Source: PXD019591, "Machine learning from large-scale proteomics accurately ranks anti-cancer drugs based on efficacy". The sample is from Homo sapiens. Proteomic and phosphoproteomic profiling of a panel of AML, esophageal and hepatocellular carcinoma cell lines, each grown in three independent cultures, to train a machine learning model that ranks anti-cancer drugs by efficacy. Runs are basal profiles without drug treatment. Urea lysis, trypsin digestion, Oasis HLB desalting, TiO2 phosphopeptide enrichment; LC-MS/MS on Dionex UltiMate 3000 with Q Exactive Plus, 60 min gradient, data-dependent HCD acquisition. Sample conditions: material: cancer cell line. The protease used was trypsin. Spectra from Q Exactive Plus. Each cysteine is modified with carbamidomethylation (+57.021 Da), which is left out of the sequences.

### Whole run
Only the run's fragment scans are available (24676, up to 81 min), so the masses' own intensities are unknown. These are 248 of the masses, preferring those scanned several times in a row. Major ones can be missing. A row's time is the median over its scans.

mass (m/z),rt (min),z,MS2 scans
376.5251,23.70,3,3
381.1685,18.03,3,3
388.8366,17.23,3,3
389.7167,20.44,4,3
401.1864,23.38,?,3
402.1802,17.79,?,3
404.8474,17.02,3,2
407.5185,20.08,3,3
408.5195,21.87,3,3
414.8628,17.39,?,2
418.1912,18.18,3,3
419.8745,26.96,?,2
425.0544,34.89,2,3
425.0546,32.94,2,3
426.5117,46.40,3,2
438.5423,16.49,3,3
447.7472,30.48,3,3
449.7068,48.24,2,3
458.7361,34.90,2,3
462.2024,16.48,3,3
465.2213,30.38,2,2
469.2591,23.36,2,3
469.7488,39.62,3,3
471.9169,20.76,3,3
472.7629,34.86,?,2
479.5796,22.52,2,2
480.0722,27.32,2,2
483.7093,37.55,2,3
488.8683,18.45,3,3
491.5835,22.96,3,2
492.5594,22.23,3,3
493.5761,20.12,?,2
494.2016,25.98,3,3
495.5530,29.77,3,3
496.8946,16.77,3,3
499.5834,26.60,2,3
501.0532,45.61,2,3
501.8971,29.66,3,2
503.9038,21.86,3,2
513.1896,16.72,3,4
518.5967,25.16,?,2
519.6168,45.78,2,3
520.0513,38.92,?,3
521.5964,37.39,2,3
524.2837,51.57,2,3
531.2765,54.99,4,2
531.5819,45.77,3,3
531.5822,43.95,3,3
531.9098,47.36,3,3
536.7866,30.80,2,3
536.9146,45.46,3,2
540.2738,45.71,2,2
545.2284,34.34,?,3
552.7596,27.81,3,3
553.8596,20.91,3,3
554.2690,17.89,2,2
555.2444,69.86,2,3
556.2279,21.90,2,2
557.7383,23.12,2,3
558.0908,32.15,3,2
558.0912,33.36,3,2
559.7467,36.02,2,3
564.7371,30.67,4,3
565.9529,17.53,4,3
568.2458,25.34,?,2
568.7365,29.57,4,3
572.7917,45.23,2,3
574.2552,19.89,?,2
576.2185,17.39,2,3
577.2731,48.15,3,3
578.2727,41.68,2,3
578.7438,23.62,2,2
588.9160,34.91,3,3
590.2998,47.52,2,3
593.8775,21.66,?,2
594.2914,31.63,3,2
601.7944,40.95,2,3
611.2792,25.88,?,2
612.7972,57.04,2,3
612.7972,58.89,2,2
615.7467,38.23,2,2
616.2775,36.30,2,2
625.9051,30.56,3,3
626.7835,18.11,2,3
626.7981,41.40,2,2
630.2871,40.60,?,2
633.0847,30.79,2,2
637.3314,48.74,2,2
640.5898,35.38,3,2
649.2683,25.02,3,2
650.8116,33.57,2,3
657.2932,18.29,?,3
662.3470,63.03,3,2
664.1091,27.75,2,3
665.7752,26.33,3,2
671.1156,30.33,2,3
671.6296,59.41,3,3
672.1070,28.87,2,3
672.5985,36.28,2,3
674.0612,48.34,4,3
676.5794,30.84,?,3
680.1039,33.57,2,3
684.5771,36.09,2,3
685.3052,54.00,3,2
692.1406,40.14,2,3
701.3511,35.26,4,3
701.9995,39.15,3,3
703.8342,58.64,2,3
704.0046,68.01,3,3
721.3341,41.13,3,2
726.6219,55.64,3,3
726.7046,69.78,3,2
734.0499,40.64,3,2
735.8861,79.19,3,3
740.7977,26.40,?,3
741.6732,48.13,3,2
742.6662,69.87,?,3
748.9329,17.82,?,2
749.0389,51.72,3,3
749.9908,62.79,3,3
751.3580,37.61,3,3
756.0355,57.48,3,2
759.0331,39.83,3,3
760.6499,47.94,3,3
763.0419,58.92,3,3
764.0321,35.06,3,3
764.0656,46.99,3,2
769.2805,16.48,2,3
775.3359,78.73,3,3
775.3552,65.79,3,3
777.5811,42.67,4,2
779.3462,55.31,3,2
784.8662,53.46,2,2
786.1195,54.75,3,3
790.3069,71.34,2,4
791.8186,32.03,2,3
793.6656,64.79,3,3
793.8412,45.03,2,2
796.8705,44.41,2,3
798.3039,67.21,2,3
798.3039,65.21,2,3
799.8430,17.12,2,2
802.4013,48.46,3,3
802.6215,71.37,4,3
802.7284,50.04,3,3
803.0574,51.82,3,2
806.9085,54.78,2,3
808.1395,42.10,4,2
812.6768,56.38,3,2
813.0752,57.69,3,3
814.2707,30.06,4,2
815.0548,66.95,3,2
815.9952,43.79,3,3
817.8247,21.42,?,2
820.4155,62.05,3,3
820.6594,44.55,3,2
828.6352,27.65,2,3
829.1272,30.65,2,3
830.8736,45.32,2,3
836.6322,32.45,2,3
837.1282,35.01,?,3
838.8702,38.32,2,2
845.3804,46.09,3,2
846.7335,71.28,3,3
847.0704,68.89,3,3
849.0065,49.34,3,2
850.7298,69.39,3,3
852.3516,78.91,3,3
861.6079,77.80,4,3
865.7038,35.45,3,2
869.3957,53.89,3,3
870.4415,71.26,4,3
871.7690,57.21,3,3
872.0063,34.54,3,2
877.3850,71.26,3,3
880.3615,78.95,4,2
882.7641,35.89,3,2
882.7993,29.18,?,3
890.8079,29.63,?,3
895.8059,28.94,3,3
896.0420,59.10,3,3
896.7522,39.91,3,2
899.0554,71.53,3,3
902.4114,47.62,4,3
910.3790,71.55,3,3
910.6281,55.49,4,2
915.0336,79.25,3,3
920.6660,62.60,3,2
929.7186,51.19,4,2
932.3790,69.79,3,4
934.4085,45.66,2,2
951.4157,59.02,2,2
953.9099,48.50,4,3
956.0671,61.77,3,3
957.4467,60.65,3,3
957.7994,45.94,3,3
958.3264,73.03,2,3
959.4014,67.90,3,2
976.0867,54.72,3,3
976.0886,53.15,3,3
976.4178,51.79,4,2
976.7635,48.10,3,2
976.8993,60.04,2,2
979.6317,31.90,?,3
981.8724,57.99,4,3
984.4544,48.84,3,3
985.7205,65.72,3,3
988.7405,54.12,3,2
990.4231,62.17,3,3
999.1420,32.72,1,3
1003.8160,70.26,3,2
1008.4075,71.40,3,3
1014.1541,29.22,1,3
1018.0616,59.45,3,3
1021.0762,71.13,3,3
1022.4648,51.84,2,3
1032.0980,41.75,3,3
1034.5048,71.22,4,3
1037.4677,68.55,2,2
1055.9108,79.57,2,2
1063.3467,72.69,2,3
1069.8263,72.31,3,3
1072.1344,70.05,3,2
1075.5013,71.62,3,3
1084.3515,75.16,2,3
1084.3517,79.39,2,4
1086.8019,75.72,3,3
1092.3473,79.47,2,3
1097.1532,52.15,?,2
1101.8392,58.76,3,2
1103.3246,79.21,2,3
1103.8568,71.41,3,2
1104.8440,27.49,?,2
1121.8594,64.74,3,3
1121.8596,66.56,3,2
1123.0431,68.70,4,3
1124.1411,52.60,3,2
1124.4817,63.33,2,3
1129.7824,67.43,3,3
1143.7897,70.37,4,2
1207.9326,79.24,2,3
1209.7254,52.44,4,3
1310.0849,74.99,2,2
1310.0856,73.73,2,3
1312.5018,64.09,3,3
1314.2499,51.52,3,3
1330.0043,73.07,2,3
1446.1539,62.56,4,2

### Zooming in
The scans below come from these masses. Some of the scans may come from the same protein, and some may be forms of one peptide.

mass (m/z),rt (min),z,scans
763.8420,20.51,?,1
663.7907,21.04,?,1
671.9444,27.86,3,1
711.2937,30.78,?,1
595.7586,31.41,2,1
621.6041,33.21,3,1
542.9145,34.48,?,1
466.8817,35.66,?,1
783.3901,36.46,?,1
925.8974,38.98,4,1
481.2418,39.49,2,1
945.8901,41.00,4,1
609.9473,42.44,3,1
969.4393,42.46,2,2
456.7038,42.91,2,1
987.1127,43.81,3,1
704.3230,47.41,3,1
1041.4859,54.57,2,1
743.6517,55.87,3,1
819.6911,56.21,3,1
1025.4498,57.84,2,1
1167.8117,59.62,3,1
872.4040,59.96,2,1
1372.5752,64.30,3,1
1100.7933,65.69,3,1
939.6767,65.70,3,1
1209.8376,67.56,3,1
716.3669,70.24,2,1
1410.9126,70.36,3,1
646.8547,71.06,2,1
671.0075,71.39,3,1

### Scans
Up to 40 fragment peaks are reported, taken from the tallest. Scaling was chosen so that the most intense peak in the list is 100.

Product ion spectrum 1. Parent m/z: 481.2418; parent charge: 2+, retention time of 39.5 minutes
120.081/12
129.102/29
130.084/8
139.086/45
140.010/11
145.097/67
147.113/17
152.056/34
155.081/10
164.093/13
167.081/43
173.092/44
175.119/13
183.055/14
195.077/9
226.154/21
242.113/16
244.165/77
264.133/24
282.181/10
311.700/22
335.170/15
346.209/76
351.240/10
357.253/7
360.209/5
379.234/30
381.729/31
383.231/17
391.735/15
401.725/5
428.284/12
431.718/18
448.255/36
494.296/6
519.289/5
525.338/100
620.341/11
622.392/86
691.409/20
Identified fragments:
- y1-H2O, 129.10
- y1-NH3, 130.08
- a2, 145.10
- y1, 147.11
- b2-H2O, 155.08
- b2, 173.09
- y2-H2O, 226.15
- b3-H3PO4, 242.11
- y2, 244.17
- internal PAL, 282.18
- y6++, 311.70
- y7-H3PO4++, 346.21
- y3, 357.25
- internal PPAL, 379.23
- y8-H3PO4++, 381.73
- y4, 428.28
- y5, 525.34
- b7-H3PO4, 620.34
- y6, 622.39
- y7-H3PO4, 691.41
Peptide: TAS(ph)PPALPK
How sure: near certain
From: PR domain zinc finger protein 2 (PRDM2, Q13029)

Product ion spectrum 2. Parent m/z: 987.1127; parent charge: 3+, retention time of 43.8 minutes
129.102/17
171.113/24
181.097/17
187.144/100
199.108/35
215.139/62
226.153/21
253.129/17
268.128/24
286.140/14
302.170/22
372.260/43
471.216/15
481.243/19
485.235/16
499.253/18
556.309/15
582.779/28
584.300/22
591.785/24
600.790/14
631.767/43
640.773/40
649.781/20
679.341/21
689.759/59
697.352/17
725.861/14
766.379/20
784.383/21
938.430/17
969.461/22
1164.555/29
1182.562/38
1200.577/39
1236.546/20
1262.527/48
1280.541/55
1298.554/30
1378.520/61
Identified fragments:
- y1-H2O, 129.10
- a2, 187.14
- b2, 215.14
- internal PTS-H2O, 268.13
- internal PTS, 286.14
- b3, 302.17
- y3, 372.26
- internal PTSQG, 471.22
- internal PASATA, 499.25
- internal PTSQGI, 584.30
- y11-H3PO4++, 600.79
- y11-H2O++, 640.77
- y11++, 649.78
- y11-H3PO4, 1200.58
- y11-H2O, 1280.54
- y11, 1298.55
Peptide: TLSPT(ph)PASATAPTSQGIPTSDEEST(ph)PKK
How sure: long shot
Runners-up: TLSPT(ph)PASATAPTSQGIPTSDEES(ph)TPKK - long shot; TLSPTPAS(ph)ATAPTSQGIPTSDEEST(ph)PKK - long shot; TLSPTPASATAPTS(ph)QGIPTSDEEST(ph)PKK - long shot
From: Inner centromere protein (INCENP, Q9NQS7), if the peptide is right

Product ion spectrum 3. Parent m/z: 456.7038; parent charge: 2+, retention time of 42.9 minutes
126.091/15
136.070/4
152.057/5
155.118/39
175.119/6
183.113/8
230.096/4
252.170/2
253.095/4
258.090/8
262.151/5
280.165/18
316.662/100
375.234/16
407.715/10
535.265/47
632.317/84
Identified fragments:
- y1, 175.12
- b2-H3PO4, 183.11
- internal PC-CO, 230.10
- a2, 253.10
- internal PC, 258.09
- y2, 262.15
- b3-H3PO4, 280.17
- y5++, 316.66
- y3, 375.23
- prec-H3PO4++, 407.72
- y4, 535.27
- y5, 632.32
Peptide: S(ph)LPCISR
How sure: near certain
From: cGMP-inhibited 3',5'-cyclic phosphodiesterase 3B (PDE3B, Q13370)

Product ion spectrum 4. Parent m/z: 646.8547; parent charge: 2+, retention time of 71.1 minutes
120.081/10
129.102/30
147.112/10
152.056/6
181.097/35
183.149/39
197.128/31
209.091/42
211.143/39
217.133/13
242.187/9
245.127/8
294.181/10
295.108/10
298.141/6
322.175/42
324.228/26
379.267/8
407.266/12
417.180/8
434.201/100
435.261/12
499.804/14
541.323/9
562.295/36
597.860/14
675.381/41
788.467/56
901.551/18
Identified fragments:
- immonium F, 120.08
- internal PL-CO, 183.15
- b2-H3PO4, 197.13
- internal PL, 211.14
- internal PF-CO, 217.13
- internal LK, 242.19
- internal PF, 245.13
- b3-H3PO4, 294.18
- b2, 295.11
- internal PLI, 324.23
- b4-H3PO4, 407.27
- y4-NH3, 417.18
- y4, 434.20
- y9++, 499.80
- y10-H3PO4++, 541.32
- y5, 562.30
- prec-H3PO4++, 597.86
- y6, 675.38
- y7, 788.47
- y8, 901.55
Peptide: LT(ph)PLILKPFGN
How sure: near certain
From: Delta(14)-sterol reductase LBR (LBR, Q14739)

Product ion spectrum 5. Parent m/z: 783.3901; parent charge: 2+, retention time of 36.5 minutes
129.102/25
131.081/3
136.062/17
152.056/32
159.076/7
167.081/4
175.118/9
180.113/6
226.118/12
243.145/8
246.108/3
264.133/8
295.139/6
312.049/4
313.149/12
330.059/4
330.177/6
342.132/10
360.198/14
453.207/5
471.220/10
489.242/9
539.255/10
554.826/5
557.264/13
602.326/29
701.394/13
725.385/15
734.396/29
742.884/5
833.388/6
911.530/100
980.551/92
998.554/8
Identified fragments:
- a2, 131.08
- b2, 159.08
- y1, 175.12
- internal NK, 243.15
- b3, 246.11
- internal SNK, 330.18
- y3, 360.20
- b5-NH3, 471.22
- y4, 489.24
- y10-H3PO4++, 554.83
- b6-H3PO4, 557.26
- y5, 602.33
- y6, 701.39
- prec-H3PO4++, 734.40
- y8, 911.53
- y9-H3PO4, 980.55
Peptide: SASNKS(ph)PLVLEANR
How sure: near certain
From: Ubiquitin carboxyl-terminal hydrolase BAP1 (BAP1, Q92560)

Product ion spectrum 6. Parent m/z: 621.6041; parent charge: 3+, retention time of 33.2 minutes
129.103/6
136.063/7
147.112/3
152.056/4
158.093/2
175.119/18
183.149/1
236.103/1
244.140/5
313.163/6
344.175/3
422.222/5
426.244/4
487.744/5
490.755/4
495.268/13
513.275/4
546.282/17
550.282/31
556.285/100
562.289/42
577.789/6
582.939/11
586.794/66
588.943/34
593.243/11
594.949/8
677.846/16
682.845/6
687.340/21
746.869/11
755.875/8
Identified fragments:
- y1-NH3, 158.09
- y1, 175.12
- b2, 244.14
- b3-H3PO4, 313.16
- y7++, 344.18
- y8++, 422.22
- b4-H3PO4, 426.24
- y9++, 487.74
- y11-H2O++, 577.79
- y11++, 586.79
- prec-H3PO4+++, 588.94
- b5-H3PO4, 593.24
- y13-H3PO4++, 677.85
- y7, 687.34
Peptide: RSS(ph)LS(ph)PTMRPGTGAER
How sure: very likely
Runners-up: RSS(ph)LSPT(ph)MRPGTGAER - long shot
From: Isoform 2 of Pre-mRNA-processing factor 40 homolog A (PRPF40A, O75400-2) (or a close relative)

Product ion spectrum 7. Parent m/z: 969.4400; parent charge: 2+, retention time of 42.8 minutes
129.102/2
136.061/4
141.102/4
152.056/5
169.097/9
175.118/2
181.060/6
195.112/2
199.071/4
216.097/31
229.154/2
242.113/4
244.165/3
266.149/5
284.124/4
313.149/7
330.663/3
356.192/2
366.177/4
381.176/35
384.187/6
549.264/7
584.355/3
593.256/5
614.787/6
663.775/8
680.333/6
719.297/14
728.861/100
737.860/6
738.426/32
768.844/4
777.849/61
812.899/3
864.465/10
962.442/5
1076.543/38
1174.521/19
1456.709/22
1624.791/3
Identified fragments:
- internal PA-CO, 141.10
- internal PA, 169.10
- internal PP, 195.11
- b2-NH3, 199.07
- b2, 216.10
- y2, 229.15
- internal PAP, 266.15
- internal PAD, 284.12
- b3, 313.15
- a4, 356.19
- b4-H2O, 366.18
- internal PPAD, 381.18
- b4, 384.19
- internal PAPPAD, 549.26
- y6, 584.36
- internal PPADPD, 593.26
- y15-H3PO4++, 680.33
- y16-H3PO4++, 728.86
- y8, 738.43
- y16-H2O++, 768.84
- y16++, 777.85
- y18-H3PO4++, 812.90
- y10-H3PO4, 864.47
- y10, 962.44
- y12-H3PO4, 1076.54
- y12, 1174.52
- y16-H3PO4, 1456.71
- y18-H3PO4, 1624.79
Peptide: SQPAPPADPDGS(ph)PGGAARPI
How sure: very likely
From: Protein lyl-1 (LYL1, P12980)

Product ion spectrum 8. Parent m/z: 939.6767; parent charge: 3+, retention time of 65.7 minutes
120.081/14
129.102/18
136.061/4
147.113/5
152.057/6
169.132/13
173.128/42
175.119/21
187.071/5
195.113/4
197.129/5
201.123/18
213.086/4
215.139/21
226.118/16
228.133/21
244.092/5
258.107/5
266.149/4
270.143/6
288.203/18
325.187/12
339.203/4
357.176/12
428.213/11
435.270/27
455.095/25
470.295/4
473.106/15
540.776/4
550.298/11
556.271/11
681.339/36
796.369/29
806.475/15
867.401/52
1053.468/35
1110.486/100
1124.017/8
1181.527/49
Identified fragments:
- immonium F, 120.08
- y1, 175.12
- internal EG, 187.07
- b2, 228.13
- internal QD, 244.09
- internal QE, 258.11
- y2, 288.20
- b3, 357.18
- b4, 428.21
- y3, 435.27
- y4, 550.30
- b5, 556.27
- y5, 681.34
- y6, 796.37
- y7, 867.40
- y9, 1053.47
- y10, 1110.49
- y11, 1181.53
Peptide: VQEAQDS(ph)DSDS(ph)EGGAAGGEADMDFLR
How sure: long shot
Runners-up: VQEAQDSDS(ph)DS(ph)EGGAAGGEADMDFLR - long shot; VQEAQDS(ph)DS(ph)DSEGGAAGGEADMDFLR - long shot
From: NAD-dependent protein deacetylase sirtuin-2 (SIRT2, Q8IXJ6)

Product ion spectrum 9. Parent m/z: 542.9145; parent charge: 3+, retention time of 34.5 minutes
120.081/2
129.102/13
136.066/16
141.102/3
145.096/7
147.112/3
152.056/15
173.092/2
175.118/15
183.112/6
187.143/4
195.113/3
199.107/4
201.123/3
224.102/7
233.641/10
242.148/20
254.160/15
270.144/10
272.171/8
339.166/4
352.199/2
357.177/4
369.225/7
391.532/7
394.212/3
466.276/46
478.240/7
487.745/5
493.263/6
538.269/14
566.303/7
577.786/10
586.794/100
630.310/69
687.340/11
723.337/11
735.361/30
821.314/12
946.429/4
Against scan 6, this peptide measures about 236.07 Da lighter. Recurring here: scan 6's y1, y7, y9++ and y11++.
Identified fragments:
- y1, 175.12
- internal SL-H2O, 183.11
- internal PT, 199.11
- internal SL, 201.12
- internal RP, 254.16
- b3-H3PO4, 270.14
- b4-H3PO4, 357.18
- y9++, 487.75
- y10++, 538.27
- b12-H3PO4++, 577.79
- y11++, 586.79
- y12++, 630.31
- y7, 687.34
Peptide: S(ph)SLSPTMRPGTGAER
How sure: likely
Runners-up: SS(ph)LSPTMRPGTGAER - long shot
From: Isoform 2 of Pre-mRNA-processing factor 40 homolog A (PRPF40A, O75400-2) (or a close relative)

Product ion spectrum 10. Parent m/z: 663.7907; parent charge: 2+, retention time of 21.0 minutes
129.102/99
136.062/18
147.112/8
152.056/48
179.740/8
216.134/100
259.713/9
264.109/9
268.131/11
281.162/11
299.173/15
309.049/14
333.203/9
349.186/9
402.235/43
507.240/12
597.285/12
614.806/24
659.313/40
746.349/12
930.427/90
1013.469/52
Identified fragments:
- y1-H2O, 129.10
- y1, 147.11
- b2, 216.13
- b3-H3PO4, 299.17
- y4, 402.24
- y10-H3PO4++, 507.24
- prec-H3PO4++, 614.81
- y6, 659.31
- y7, 746.35
- y9, 930.43
- y10-H3PO4, 1013.47
Peptide: SKT(ph)PSSPCPASK
How sure: near certain
From: Inner centromere protein (INCENP, Q9NQS7)

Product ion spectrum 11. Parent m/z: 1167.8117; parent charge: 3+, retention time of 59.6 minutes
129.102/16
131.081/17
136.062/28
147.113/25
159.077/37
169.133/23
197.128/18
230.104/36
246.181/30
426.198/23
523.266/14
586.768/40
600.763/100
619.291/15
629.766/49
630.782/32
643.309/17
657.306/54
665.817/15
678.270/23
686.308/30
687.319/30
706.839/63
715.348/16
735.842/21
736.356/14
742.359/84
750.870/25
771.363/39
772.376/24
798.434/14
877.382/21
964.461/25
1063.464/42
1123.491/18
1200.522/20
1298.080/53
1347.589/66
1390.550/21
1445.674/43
Identified fragments: -
Peptide: no reliable match

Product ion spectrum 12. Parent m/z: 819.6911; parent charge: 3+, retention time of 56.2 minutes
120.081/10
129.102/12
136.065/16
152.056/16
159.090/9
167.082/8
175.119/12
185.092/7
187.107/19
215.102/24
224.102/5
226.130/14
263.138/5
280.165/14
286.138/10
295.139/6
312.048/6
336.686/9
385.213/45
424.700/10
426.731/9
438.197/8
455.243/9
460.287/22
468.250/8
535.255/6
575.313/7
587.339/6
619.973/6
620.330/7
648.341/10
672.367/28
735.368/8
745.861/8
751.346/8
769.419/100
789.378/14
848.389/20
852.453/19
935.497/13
Identified fragments:
- internal SP-H2O, 167.08
- y1, 175.12
- internal SP, 185.09
- a2, 187.11
- b2, 215.10
- b3, 286.14
- y6++, 336.69
- y7++, 385.21
- y8-H3PO4++, 426.73
- y4, 460.29
- y5, 575.31
- y6, 672.37
- y7, 769.42
- y8-H3PO4, 852.45
Peptide: DVATSPIS(ph)PTENNTT(ph)PPDALTR
How sure: long shot
Runners-up: DVATS(ph)PISPTENNTT(ph)PPDALTR - long shot; DVATSPISPT(ph)ENNTT(ph)PPDALTR - long shot
From: Serine/threonine-protein kinase PAK 1 (PAK1, Q13153), if the peptide is right

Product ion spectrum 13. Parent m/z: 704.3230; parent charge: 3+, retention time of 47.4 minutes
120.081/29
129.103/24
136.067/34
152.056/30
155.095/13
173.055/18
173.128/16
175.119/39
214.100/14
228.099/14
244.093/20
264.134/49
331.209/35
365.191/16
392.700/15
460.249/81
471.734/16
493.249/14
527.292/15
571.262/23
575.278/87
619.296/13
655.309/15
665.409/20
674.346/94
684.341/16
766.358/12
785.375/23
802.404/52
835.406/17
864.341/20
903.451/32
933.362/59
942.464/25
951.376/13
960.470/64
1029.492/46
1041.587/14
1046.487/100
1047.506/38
Identified fragments:
- immonium F, 120.08
- y1, 175.12
- y3, 331.21
- b3, 365.19
- y7-H2O++, 392.70
- y4, 460.25
- y9-H2O++, 471.73
- b4, 493.25
- y5, 575.28
- b6-H3PO4, 619.30
- y6, 674.35
- b7-H3PO4, 766.36
- y7-NH3, 785.38
- y7, 802.40
- b7, 864.34
- y8, 903.45
- b8-H2O, 933.36
- y9-H2O, 942.46
- b8, 951.38
- y9, 960.47
- y10-H2O, 1029.49
- y10, 1047.51
Peptide: NLHQS(ph)GFSLSGTQVDEGVR
How sure: near certain
From: Isoform LCRMP-4 of Dihydropyrimidinase-related protein 3 (DPYSL3, Q14195-2) (or a close relative)

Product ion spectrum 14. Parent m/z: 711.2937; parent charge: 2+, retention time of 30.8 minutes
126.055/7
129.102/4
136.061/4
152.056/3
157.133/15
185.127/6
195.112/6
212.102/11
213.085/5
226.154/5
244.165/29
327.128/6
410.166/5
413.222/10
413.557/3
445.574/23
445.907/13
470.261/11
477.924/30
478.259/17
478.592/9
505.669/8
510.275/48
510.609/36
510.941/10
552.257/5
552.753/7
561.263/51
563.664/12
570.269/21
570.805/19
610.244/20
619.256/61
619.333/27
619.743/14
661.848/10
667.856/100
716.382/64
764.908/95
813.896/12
Identified fragments:
- y4, 561.26
Peptide: KAAS(ph)LT(ph)EDRDR
How sure: toss-up
From: Eukaryotic translation initiation factor 4 gamma 1 (EIF4G1, Q04637), if the peptide is right

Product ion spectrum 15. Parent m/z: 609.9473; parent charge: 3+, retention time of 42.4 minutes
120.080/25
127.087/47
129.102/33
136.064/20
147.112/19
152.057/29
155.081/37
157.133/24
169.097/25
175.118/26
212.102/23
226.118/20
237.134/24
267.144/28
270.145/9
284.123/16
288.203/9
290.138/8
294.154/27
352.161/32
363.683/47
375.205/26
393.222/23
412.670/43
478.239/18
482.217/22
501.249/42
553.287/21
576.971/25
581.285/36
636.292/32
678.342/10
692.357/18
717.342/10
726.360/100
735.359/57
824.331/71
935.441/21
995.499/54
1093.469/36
Identified fragments:
- a2, 127.09
- y1-H2O, 129.10
- y1, 147.11
- b2, 155.08
- internal PA, 169.10
- b3, 212.10
- internal PQ, 226.12
- internal VH, 237.13
- internal PAT, 270.15
- internal GVH, 294.15
- y7-H3PO4++, 363.68
- y3, 375.21
- internal GVHV, 393.22
- y7++, 412.67
- y5-H3PO4, 501.25
- b7, 636.29
- b8-H2O, 717.34
- y7-H3PO4, 726.36
- b8, 735.36
- y7, 824.33
- y10-H3PO4, 995.50
- y10, 1093.47
Peptide: GPGMGVHVPATPQGS(ph)PMK
How sure: very likely
From: Tubulin-specific chaperone cofactor E-like protein (TBCEL, Q5QJ74)

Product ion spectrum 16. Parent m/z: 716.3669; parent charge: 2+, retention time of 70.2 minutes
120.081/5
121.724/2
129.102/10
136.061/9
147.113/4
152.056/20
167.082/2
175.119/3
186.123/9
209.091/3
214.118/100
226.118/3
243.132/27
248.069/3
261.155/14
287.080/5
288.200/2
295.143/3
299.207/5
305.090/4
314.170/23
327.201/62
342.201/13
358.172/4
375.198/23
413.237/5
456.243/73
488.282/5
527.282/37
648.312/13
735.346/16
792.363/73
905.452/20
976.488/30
Identified fragments: -
Peptide: not identified

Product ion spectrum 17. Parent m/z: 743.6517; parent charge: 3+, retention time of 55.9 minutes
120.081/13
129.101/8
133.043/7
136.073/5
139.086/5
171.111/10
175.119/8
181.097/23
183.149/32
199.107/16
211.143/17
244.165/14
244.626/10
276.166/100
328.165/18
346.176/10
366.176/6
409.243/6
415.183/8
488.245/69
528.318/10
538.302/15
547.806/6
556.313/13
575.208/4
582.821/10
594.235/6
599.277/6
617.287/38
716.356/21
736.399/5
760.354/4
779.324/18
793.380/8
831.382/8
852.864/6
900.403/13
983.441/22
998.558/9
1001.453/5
Identified fragments:
- immonium F, 120.08
- immonium C(cam), 133.04
- internal PT-CO, 171.11
- y1, 175.12
- internal PT-H2O, 181.10
- a2, 183.15
- internal PT, 199.11
- b2, 211.14
- y4++, 244.63
- y2, 276.17
- internal PTF-H2O, 328.17
- internal PTF, 346.18
- b4, 409.24
- internal PTSE, 415.18
- y4, 488.25
- a5, 528.32
- b5-H2O, 538.30
- b5, 556.31
- internal PTSEC, 575.21
- y5-H2O, 599.28
- y5, 617.29
- y6, 716.36
- b7-H2O, 736.40
- y7, 831.38
- y8-H3PO4, 900.40
- y9-H3PO4, 1001.45
Peptide: PLPTFPTSECTS(ph)DVEPDTR
How sure: very likely
From: ATP-dependent RNA helicase DDX54 (DDX54, Q8TDD1)

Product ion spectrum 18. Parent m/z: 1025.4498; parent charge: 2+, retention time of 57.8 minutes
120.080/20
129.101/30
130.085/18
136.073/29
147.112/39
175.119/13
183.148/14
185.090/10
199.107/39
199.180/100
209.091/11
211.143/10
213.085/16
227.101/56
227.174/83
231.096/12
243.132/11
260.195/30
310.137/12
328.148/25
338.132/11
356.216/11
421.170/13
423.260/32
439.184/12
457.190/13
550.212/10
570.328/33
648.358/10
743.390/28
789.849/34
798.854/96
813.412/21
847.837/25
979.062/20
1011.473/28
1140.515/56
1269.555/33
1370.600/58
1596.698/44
Identified fragments:
- immonium F, 120.08
- y1-H2O, 129.10
- y1-NH3, 130.09
- immonium Y, 136.07
- y1, 147.11
- internal EP-CO, 199.11
- a2, 199.18
- internal EP-H2O, 209.09
- internal ET-H2O, 213.09
- internal EP, 227.10
- b2, 227.17
- internal ET, 231.10
- internal LE, 243.13
- y2, 260.20
- internal PET-H2O, 310.14
- internal PET, 328.15
- b3, 356.22
- y3, 423.26
- internal EPET, 457.19
- y4, 570.33
- y13-H3PO4++, 798.85
- y6, 813.41
- y13++, 847.84
- y8-H3PO4, 1011.47
- y9-H3PO4, 1140.52
- y10-H3PO4, 1269.56
- y11-H3PO4, 1370.60
- y13-H3PO4, 1596.70
Peptide: ILEPETEES(ph)ENEFYIK
How sure: near certain
From: Mis18-binding protein 1 (MIS18BP1, Q6P0N0)

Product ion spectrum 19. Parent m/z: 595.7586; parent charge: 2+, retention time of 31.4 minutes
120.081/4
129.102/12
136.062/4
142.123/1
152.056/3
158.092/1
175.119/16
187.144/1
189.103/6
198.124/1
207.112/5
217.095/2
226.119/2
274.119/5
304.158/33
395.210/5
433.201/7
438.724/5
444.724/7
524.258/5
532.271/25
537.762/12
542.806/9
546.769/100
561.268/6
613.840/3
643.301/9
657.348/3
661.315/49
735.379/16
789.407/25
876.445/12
Identified fragments:
- immonium F, 120.08
- y1-NH3, 158.09
- y1, 175.12
- b2-H3PO4, 217.10
- y2, 304.16
- y6++, 395.21
- y3, 433.20
- y7++, 438.72
- y4, 532.27
- prec-H3PO4++, 546.77
- b5-H3PO4, 561.27
- y5-H2O, 643.30
- y5, 661.32
- y6, 789.41
- y7, 876.45
Peptide: S(ph)FSKEVEER
How sure: near certain
From: Eukaryotic translation initiation factor 4 gamma 1 (EIF4G1, Q04637)

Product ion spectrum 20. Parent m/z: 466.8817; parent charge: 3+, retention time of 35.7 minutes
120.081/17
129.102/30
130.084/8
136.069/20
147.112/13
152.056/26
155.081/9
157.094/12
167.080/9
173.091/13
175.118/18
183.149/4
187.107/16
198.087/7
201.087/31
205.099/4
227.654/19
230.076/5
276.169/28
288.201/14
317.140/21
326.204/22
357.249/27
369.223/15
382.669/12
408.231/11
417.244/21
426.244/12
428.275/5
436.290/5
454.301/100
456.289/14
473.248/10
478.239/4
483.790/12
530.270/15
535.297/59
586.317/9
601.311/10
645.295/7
Identified fragments:
- immonium F, 120.08
- y1-H2O, 129.10
- y1-NH3, 130.08
- y1, 147.11
- y4++, 227.65
- internal GGD, 230.08
- b2, 276.17
- y3, 357.25
- y4-H2O, 436.29
- y4, 454.30
- b5-H3PO4, 473.25
- b6-H3PO4, 530.27
- b7-H3PO4, 645.30
Peptide: KFS(ph)AGGDSDPPLK
How sure: very likely
From: Zinc finger CCCH domain-containing protein 11A (ZC3H11A, O75152)

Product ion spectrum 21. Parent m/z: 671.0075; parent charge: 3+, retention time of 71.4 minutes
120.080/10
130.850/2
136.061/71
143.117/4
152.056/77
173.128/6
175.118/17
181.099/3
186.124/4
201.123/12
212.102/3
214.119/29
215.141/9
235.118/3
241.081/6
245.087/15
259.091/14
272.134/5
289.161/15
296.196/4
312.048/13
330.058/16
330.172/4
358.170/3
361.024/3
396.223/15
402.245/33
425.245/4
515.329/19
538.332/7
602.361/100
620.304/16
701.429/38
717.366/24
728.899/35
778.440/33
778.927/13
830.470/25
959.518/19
Identified fragments:
- y1, 175.12
- y2-NH3, 272.13
- y2, 289.16
- y3, 402.25
- y4, 515.33
- b5-H2O, 538.33
- y5, 602.36
- y6, 701.43
- y7, 830.47
- y8, 959.52
Peptide: KNSLISS(ph)LEEEVSILNR
How sure: toss-up
Runners-up: KNS(ph)LISSLEEEVSILNR - long shot; KNSLIS(ph)SLEEEVSILNR - long shot
From: Nuclear mitotic apparatus protein 1 (NUMA1, Q14980)

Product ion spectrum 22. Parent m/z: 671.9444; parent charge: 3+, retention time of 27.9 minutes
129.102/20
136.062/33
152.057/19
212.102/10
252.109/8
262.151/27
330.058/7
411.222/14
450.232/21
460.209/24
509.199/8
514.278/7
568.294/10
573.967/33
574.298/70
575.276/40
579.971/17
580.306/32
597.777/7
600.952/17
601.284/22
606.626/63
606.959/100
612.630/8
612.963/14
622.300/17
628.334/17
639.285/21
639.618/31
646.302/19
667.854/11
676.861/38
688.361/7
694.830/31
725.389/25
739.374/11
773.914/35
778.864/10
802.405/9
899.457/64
Identified fragments:
- y2, 262.15
- y8++, 450.23
- y4-H2O, 460.21
- b8-H3PO4++, 509.20
- y9++, 514.28
- y5, 575.28
- y10++, 597.78
- prec-H3PO4+++, 639.29
- prec-H3PO4+++ M+1, 639.62
- y6, 688.36
- y7, 802.41
- y8, 899.46
Peptide: S(ph)RS(ph)NSKS(ph)KPNLPSESR
How sure: long shot
Runners-up: S(ph)RSNS(ph)KS(ph)KPNLPSESR - long shot; SRS(ph)NS(ph)KS(ph)KPNLPSESR - long shot; S(ph)RS(ph)NS(ph)KSKPNLPSESR - long shot
From: Serine/arginine-rich splicing factor 4 (SRSF4, Q08170)

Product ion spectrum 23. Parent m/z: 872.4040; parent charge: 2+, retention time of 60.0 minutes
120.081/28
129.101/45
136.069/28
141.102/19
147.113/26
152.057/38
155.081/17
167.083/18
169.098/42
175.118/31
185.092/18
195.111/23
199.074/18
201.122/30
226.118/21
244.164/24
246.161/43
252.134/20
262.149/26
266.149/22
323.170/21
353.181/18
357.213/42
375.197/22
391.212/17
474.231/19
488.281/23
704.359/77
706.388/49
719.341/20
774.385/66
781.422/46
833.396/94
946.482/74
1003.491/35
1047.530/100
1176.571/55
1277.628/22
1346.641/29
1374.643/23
Identified fragments:
- y1, 175.12
- b2, 201.12
- y3, 375.20
- y4, 488.28
- y6, 704.36
- y7, 833.40
- y8, 946.48
- y9, 1047.53
- y10, 1176.57
- y11, 1277.63
- y12-H3PO4, 1346.64
Peptide: LSVS(ph)TETLESELEAR
How sure: very likely
From: Leucine-rich repeat-containing protein 58 (LRRC58, Q96CX6)

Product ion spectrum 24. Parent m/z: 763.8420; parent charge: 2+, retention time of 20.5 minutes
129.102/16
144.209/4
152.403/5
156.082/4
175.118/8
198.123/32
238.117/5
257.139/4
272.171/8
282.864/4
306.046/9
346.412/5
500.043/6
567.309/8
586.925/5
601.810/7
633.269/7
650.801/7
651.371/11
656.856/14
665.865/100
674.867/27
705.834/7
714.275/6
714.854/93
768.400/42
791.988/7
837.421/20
Identified fragments:
- y1, 175.12
- b2-H3PO4, 198.12
- y2, 272.17
- y11-H3PO4++, 567.31
- y12-H3PO4++, 650.80
- prec-H3PO4++, 714.85
- y7, 768.40
- y8-H3PO4, 837.42
Peptide: KS(ph)PAKS(ph)PNPSTPR
How sure: near certain
From: Ribosomal L1 domain-containing protein 1 (RSL1D1, O76021)

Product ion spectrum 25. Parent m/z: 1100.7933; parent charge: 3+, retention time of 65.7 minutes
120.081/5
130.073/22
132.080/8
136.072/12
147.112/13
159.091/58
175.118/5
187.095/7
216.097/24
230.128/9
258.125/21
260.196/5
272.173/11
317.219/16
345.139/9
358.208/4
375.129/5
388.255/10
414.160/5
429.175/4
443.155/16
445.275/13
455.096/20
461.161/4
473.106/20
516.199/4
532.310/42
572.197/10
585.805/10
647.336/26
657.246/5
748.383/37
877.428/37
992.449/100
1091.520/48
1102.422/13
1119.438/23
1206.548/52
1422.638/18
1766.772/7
Identified fragments:
- immonium F, 120.08
- y1, 147.11
- immonium W, 159.09
- internal SQ, 216.10
- a2, 230.13
- b2, 258.13
- y2, 260.20
- y3, 317.22
- internal SQE, 345.14
- y4, 388.26
- y5, 445.28
- y6, 532.31
- y7, 647.34
- y8, 748.38
- y9, 877.43
- y10, 992.45
- y11, 1091.52
- b11-H2O, 1119.44
- y12, 1206.55
- y14-H3PO4, 1422.64
- y17-H3PO4, 1766.77
Peptide: WAYNNSDGGTAWISQES(ph)FDVDETDSGAGLK
How sure: likely
Runners-up: WAYNNSDGGTAWIS(ph)QESFDVDETDSGAGLK - long shot; WAYNNS(ph)DGGTAWISQESFDVDETDSGAGLK - long shot
From: DNA fragmentation factor subunit alpha (DFFA, O00273)

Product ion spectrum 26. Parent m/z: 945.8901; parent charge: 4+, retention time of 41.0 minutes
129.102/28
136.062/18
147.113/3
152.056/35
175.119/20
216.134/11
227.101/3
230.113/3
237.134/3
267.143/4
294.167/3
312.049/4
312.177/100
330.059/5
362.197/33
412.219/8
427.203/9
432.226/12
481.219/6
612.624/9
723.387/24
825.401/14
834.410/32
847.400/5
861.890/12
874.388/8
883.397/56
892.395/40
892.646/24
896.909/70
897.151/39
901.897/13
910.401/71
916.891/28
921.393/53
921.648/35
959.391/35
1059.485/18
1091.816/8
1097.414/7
Identified fragments:
- y1, 175.12
- b2, 216.13
- internal PE, 227.10
- y2-H2O, 294.17
- y2, 312.18
- y6++, 362.20
- internal PAKD, 412.22
- y3, 427.20
- b4-H3PO4, 432.23
- y8++, 481.22
- y6, 723.39
- b17-H3PO4++, 883.40
- y17-H3PO4++, 910.40
- prec-H3PO4++++, 921.39
- prec-H3PO4++++ M+1, 921.65
- y17++, 959.39
Peptide: KSS(ph)FNVSDVARPEAAGS(ph)PPEEGGCTEGT(ph)PAKDHR
How sure: toss-up
Runners-up: KSSFNVS(ph)DVARPEAAGS(ph)PPEEGGCTEGT(ph)PAKDHR - long shot; KSS(ph)FNVSDVARPEAAGS(ph)PPEEGGCT(ph)EGTPAKDHR - long shot
From: Rho GTPase-activating protein 45 (ARHGAP45, Q92619), if the peptide is right

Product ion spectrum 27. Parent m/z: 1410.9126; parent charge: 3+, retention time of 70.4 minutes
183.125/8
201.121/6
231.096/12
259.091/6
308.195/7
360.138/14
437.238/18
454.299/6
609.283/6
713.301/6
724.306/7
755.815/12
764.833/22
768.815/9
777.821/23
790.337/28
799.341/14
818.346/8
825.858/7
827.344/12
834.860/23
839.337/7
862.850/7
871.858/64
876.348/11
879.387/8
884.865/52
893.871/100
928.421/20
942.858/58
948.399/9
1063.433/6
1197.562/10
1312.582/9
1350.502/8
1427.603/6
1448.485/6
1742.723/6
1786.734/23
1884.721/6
Identified fragments:
- internal PPL, 308.20
- internal TEE, 360.14
- internal PPLE, 437.24
- b5, 454.30
- internal PPLEGD, 609.28
- y16-H3PO4++, 893.87
- b9, 928.42
- y16++, 942.86
- y8-H3PO4, 948.40
- y9-H3PO4, 1063.43
- b12, 1197.56
- b13, 1312.58
- y12-H3PO4, 1350.50
- b14, 1427.60
- y12, 1448.49
- y16-H3PO4, 1786.73
- y16, 1884.72
Peptide: LGLGIDEDDPTADDTSAAVTEEMPPLEGDDDTS(ph)RMEEVD
How sure: toss-up
Runners-up: LGLGIDEDDPTADDTSAAVTEEMPPLEGDDDT(ph)SRMEEVD - long shot
From: Heat shock protein HSP 90-alpha (HSP90AA1, P07900), if the peptide is right

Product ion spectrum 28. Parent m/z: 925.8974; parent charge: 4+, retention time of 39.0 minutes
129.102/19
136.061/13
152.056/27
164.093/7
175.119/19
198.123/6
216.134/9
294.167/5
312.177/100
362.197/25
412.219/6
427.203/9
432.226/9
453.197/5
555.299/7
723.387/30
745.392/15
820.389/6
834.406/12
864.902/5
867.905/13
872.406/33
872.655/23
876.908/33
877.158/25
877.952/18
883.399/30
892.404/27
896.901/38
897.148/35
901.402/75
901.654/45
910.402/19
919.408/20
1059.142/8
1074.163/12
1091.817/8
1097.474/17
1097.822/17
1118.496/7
Identified fragments:
- y1, 175.12
- b2-H2O, 198.12
- b2, 216.13
- y2-H2O, 294.17
- y2, 312.18
- y6++, 362.20
- internal PAKD, 412.22
- y3, 427.20
- b4-H2O, 432.23
- internal PPEE, 453.20
- y4, 555.30
- y6, 723.39
- b17-H2O++, 883.40
- b17++, 892.40
- prec-H3PO4++++, 901.40
- prec-H3PO4++++ M+1, 901.65
- y17-H3PO4++, 910.40
- y26+++, 919.41
- b10-H2O, 1097.47
- b21++, 1118.50
Peptide: KSSFNVS(ph)DVARPEAAGSPPEEGGCTEGT(ph)PAKDHR
How sure: long shot
Runners-up: KSS(ph)FNVSDVARPEAAGSPPEEGGCTEGT(ph)PAKDHR - long shot; KSSFNVSDVARPEAAGS(ph)PPEEGGCTEGT(ph)PAKDHR - long shot; KSS(ph)FNVSDVARPEAAGS(ph)PPEEGGCTEGTPAKDHR - long shot
From: Rho GTPase-activating protein 45 (ARHGAP45, Q92619), if the peptide is right

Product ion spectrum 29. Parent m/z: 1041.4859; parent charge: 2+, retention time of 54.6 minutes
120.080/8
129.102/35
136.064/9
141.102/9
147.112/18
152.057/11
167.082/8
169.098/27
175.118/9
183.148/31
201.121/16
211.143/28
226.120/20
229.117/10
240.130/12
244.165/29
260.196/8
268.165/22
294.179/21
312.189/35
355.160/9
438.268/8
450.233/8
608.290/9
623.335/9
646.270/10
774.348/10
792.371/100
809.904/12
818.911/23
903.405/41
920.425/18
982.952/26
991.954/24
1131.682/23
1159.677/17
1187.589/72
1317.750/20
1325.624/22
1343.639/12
Identified fragments:
- y1-H2O, 129.10
- y1, 147.11
- a2, 201.12
- b2, 229.12
- y2, 260.20
- internal PGI, 268.17
- internal TPL-H2O, 294.18
- internal TPL, 312.19
- y5, 608.29
- b6-H2O, 623.34
- internal PSCGMI, 646.27
- y7, 792.37
- y8-NH3, 903.41
- y8, 920.43
- y11, 1187.59
- y13-H3PO4, 1343.64
Peptide: EVTPLTSS(ph)PGIQPSCGMIK
How sure: toss-up
Runners-up: EVT(ph)PLTSSPGIQPSCGMIK - long shot; EVTPLTS(ph)SPGIQPSCGMIK - long shot; EVTPLT(ph)SSPGIQPSCGMIK - long shot
From: Proline-serine-threonine phosphatase-interacting protein 1 (PSTPIP1, O43586)

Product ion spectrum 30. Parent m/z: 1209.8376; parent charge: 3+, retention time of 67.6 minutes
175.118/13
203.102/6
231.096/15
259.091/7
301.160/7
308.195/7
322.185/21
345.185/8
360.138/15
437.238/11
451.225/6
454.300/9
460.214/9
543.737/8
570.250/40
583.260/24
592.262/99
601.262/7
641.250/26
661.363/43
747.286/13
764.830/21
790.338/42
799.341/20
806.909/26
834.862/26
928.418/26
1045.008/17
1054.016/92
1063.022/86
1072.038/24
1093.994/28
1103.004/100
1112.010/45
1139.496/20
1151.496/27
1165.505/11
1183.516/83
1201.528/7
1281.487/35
Identified fragments:
- y1, 175.12
- internal PPL, 308.20
- y3-H3PO4, 345.19
- internal TEE, 360.14
- internal PPLE, 437.24
- b5, 454.30
- y4-H3PO4, 460.21
- y10-H3PO4++, 543.74
- y11-H3PO4++, 592.26
- y11++, 641.25
- y7-H3PO4, 747.29
- b9, 928.42
- y11-H3PO4, 1183.52
- y11, 1281.49
Peptide: LGLGIDEDDPTADDTSAAVTEEMPPLEGDDDTS(ph)R
How sure: long shot
Runners-up: LGLGIDEDDPTADDTSAAVTEEMPPLEGDDDT(ph)SR - long shot
From: Heat shock protein HSP 90-alpha (HSP90AA1, P07900), if the peptide is right

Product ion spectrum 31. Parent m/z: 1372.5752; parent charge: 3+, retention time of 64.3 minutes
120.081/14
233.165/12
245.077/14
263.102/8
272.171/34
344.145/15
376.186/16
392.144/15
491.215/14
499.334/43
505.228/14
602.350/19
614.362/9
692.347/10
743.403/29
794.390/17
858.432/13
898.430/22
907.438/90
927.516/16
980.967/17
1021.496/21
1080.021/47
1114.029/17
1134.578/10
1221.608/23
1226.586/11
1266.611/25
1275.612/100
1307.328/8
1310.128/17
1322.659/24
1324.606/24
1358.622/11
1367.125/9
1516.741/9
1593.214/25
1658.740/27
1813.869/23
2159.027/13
Identified fragments:
- immonium F, 120.08
- a2, 233.17
- internal DE, 245.08
- internal FD, 263.10
- y2, 272.17
- internal DEV, 344.15
- b3, 376.19
- internal FDE, 392.14
- internal FDEV, 491.22
- y4, 499.33
- b4, 505.23
- y5, 614.36
- y6, 743.40
- y14++, 794.39
- y7, 858.43
- y16-H2O++, 898.43
- y16++, 907.44
- y17++, 980.97
- y8, 1021.50
- y19++, 1080.02
- y9, 1134.58
- y10, 1221.61
- y23-H3PO4++, 1275.61
- y11, 1322.66
- y23++, 1324.61
- y13, 1516.74
- y16, 1813.87
- y19, 2159.03
Peptide: IFDEVMGCFSDS(ph)PPQS(ph)PTFPEAGHTSLYDEDKVPR
How sure: likely
Runners-up: IFDEVMGCFS(ph)DSPPQS(ph)PTFPEAGHTSLYDEDKVPR - long shot
From: Acetyl-CoA carboxylase 1 (ACACA, Q13085)

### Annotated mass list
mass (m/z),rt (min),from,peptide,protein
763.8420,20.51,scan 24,KS(ph)PAKS(ph)PNPSTPR,RSL1D1
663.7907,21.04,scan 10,SKT(ph)PSSPCPASK,INCENP
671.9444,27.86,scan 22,S(ph)RS(ph)NSKS(ph)KPNLPSESR (site uncertain),SRSF4
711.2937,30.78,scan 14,KAAS(ph)LT(ph)EDRDR (uncertain),"EIF4G1, if the peptide is right"
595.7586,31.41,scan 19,S(ph)FSKEVEER,EIF4G1
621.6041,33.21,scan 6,RSS(ph)LS(ph)PTMRPGTGAER (site uncertain),PRPF40A (or a close relative)
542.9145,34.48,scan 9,S(ph)SLSPTMRPGTGAER (site uncertain),PRPF40A (or a close relative)
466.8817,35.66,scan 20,KFS(ph)AGGDSDPPLK,ZC3H11A
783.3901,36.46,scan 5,SASNKS(ph)PLVLEANR,BAP1
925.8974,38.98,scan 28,KSSFNVS(ph)DVARPEAAGSPPEEGGCTEGT(ph)PAKDHR (only a guess),"ARHGAP45, if the peptide is right"
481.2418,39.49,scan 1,TAS(ph)PPALPK,PRDM2
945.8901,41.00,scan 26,KSS(ph)FNVSDVARPEAAGS(ph)PPEEGGCTEGT(ph)PAKDHR (only a guess),"ARHGAP45, if the peptide is right"
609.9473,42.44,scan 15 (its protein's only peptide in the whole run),GPGMGVHVPATPQGS(ph)PMK,TBCEL (rests on one peptide)
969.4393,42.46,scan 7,SQPAPPADPDGS(ph)PGGAARPI,LYL1
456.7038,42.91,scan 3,S(ph)LPCISR,PDE3B
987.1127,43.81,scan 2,TLSPT(ph)PASATAPTSQGIPTSDEEST(ph)PKK (only a guess),"INCENP, if the peptide is right"
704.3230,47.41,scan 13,NLHQS(ph)GFSLSGTQVDEGVR,DPYSL3 (or a close relative)
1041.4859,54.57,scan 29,EVTPLTSS(ph)PGIQPSCGMIK (site uncertain),PSTPIP1
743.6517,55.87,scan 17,PLPTFPTSECTS(ph)DVEPDTR,DDX54
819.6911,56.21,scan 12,DVATSPIS(ph)PTENNTT(ph)PPDALTR (only a guess),"PAK1, if the peptide is right"
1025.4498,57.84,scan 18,ILEPETEES(ph)ENEFYIK,MIS18BP1
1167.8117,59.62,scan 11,not assigned,-
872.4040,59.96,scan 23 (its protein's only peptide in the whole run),LSVS(ph)TETLESELEAR,LRRC58 (rests on one peptide)
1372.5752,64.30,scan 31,IFDEVMGCFSDS(ph)PPQS(ph)PTFPEAGHTSLYDEDKVPR (site uncertain),ACACA
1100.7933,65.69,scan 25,WAYNNSDGGTAWISQES(ph)FDVDETDSGAGLK (site uncertain),DFFA
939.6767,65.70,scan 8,VQEAQDS(ph)DSDS(ph)EGGAAGGEADMDFLR (site uncertain),SIRT2
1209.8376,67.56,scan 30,LGLGIDEDDPTADDTSAAVTEEMPPLEGDDDTS(ph)R (only a guess),"HSP90AA1, if the peptide is right"
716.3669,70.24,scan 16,not assigned,-
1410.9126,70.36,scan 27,LGLGIDEDDPTADDTSAAVTEEMPPLEGDDDTS(ph)RMEEVD (only a guess),"HSP90AA1, if the peptide is right"
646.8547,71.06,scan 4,LT(ph)PLILKPFGN,LBR
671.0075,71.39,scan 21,KNSLISS(ph)LEEEVSILNR (site uncertain),NUMA1

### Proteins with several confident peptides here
- Scans 6 and 9: 2 peptides of Isoform 2 of Pre-mRNA-processing factor 40 homolog A (PRPF40A, O75400-2). These scans cover residues 9-24 of its 930 residues. Each could also come from a close relative.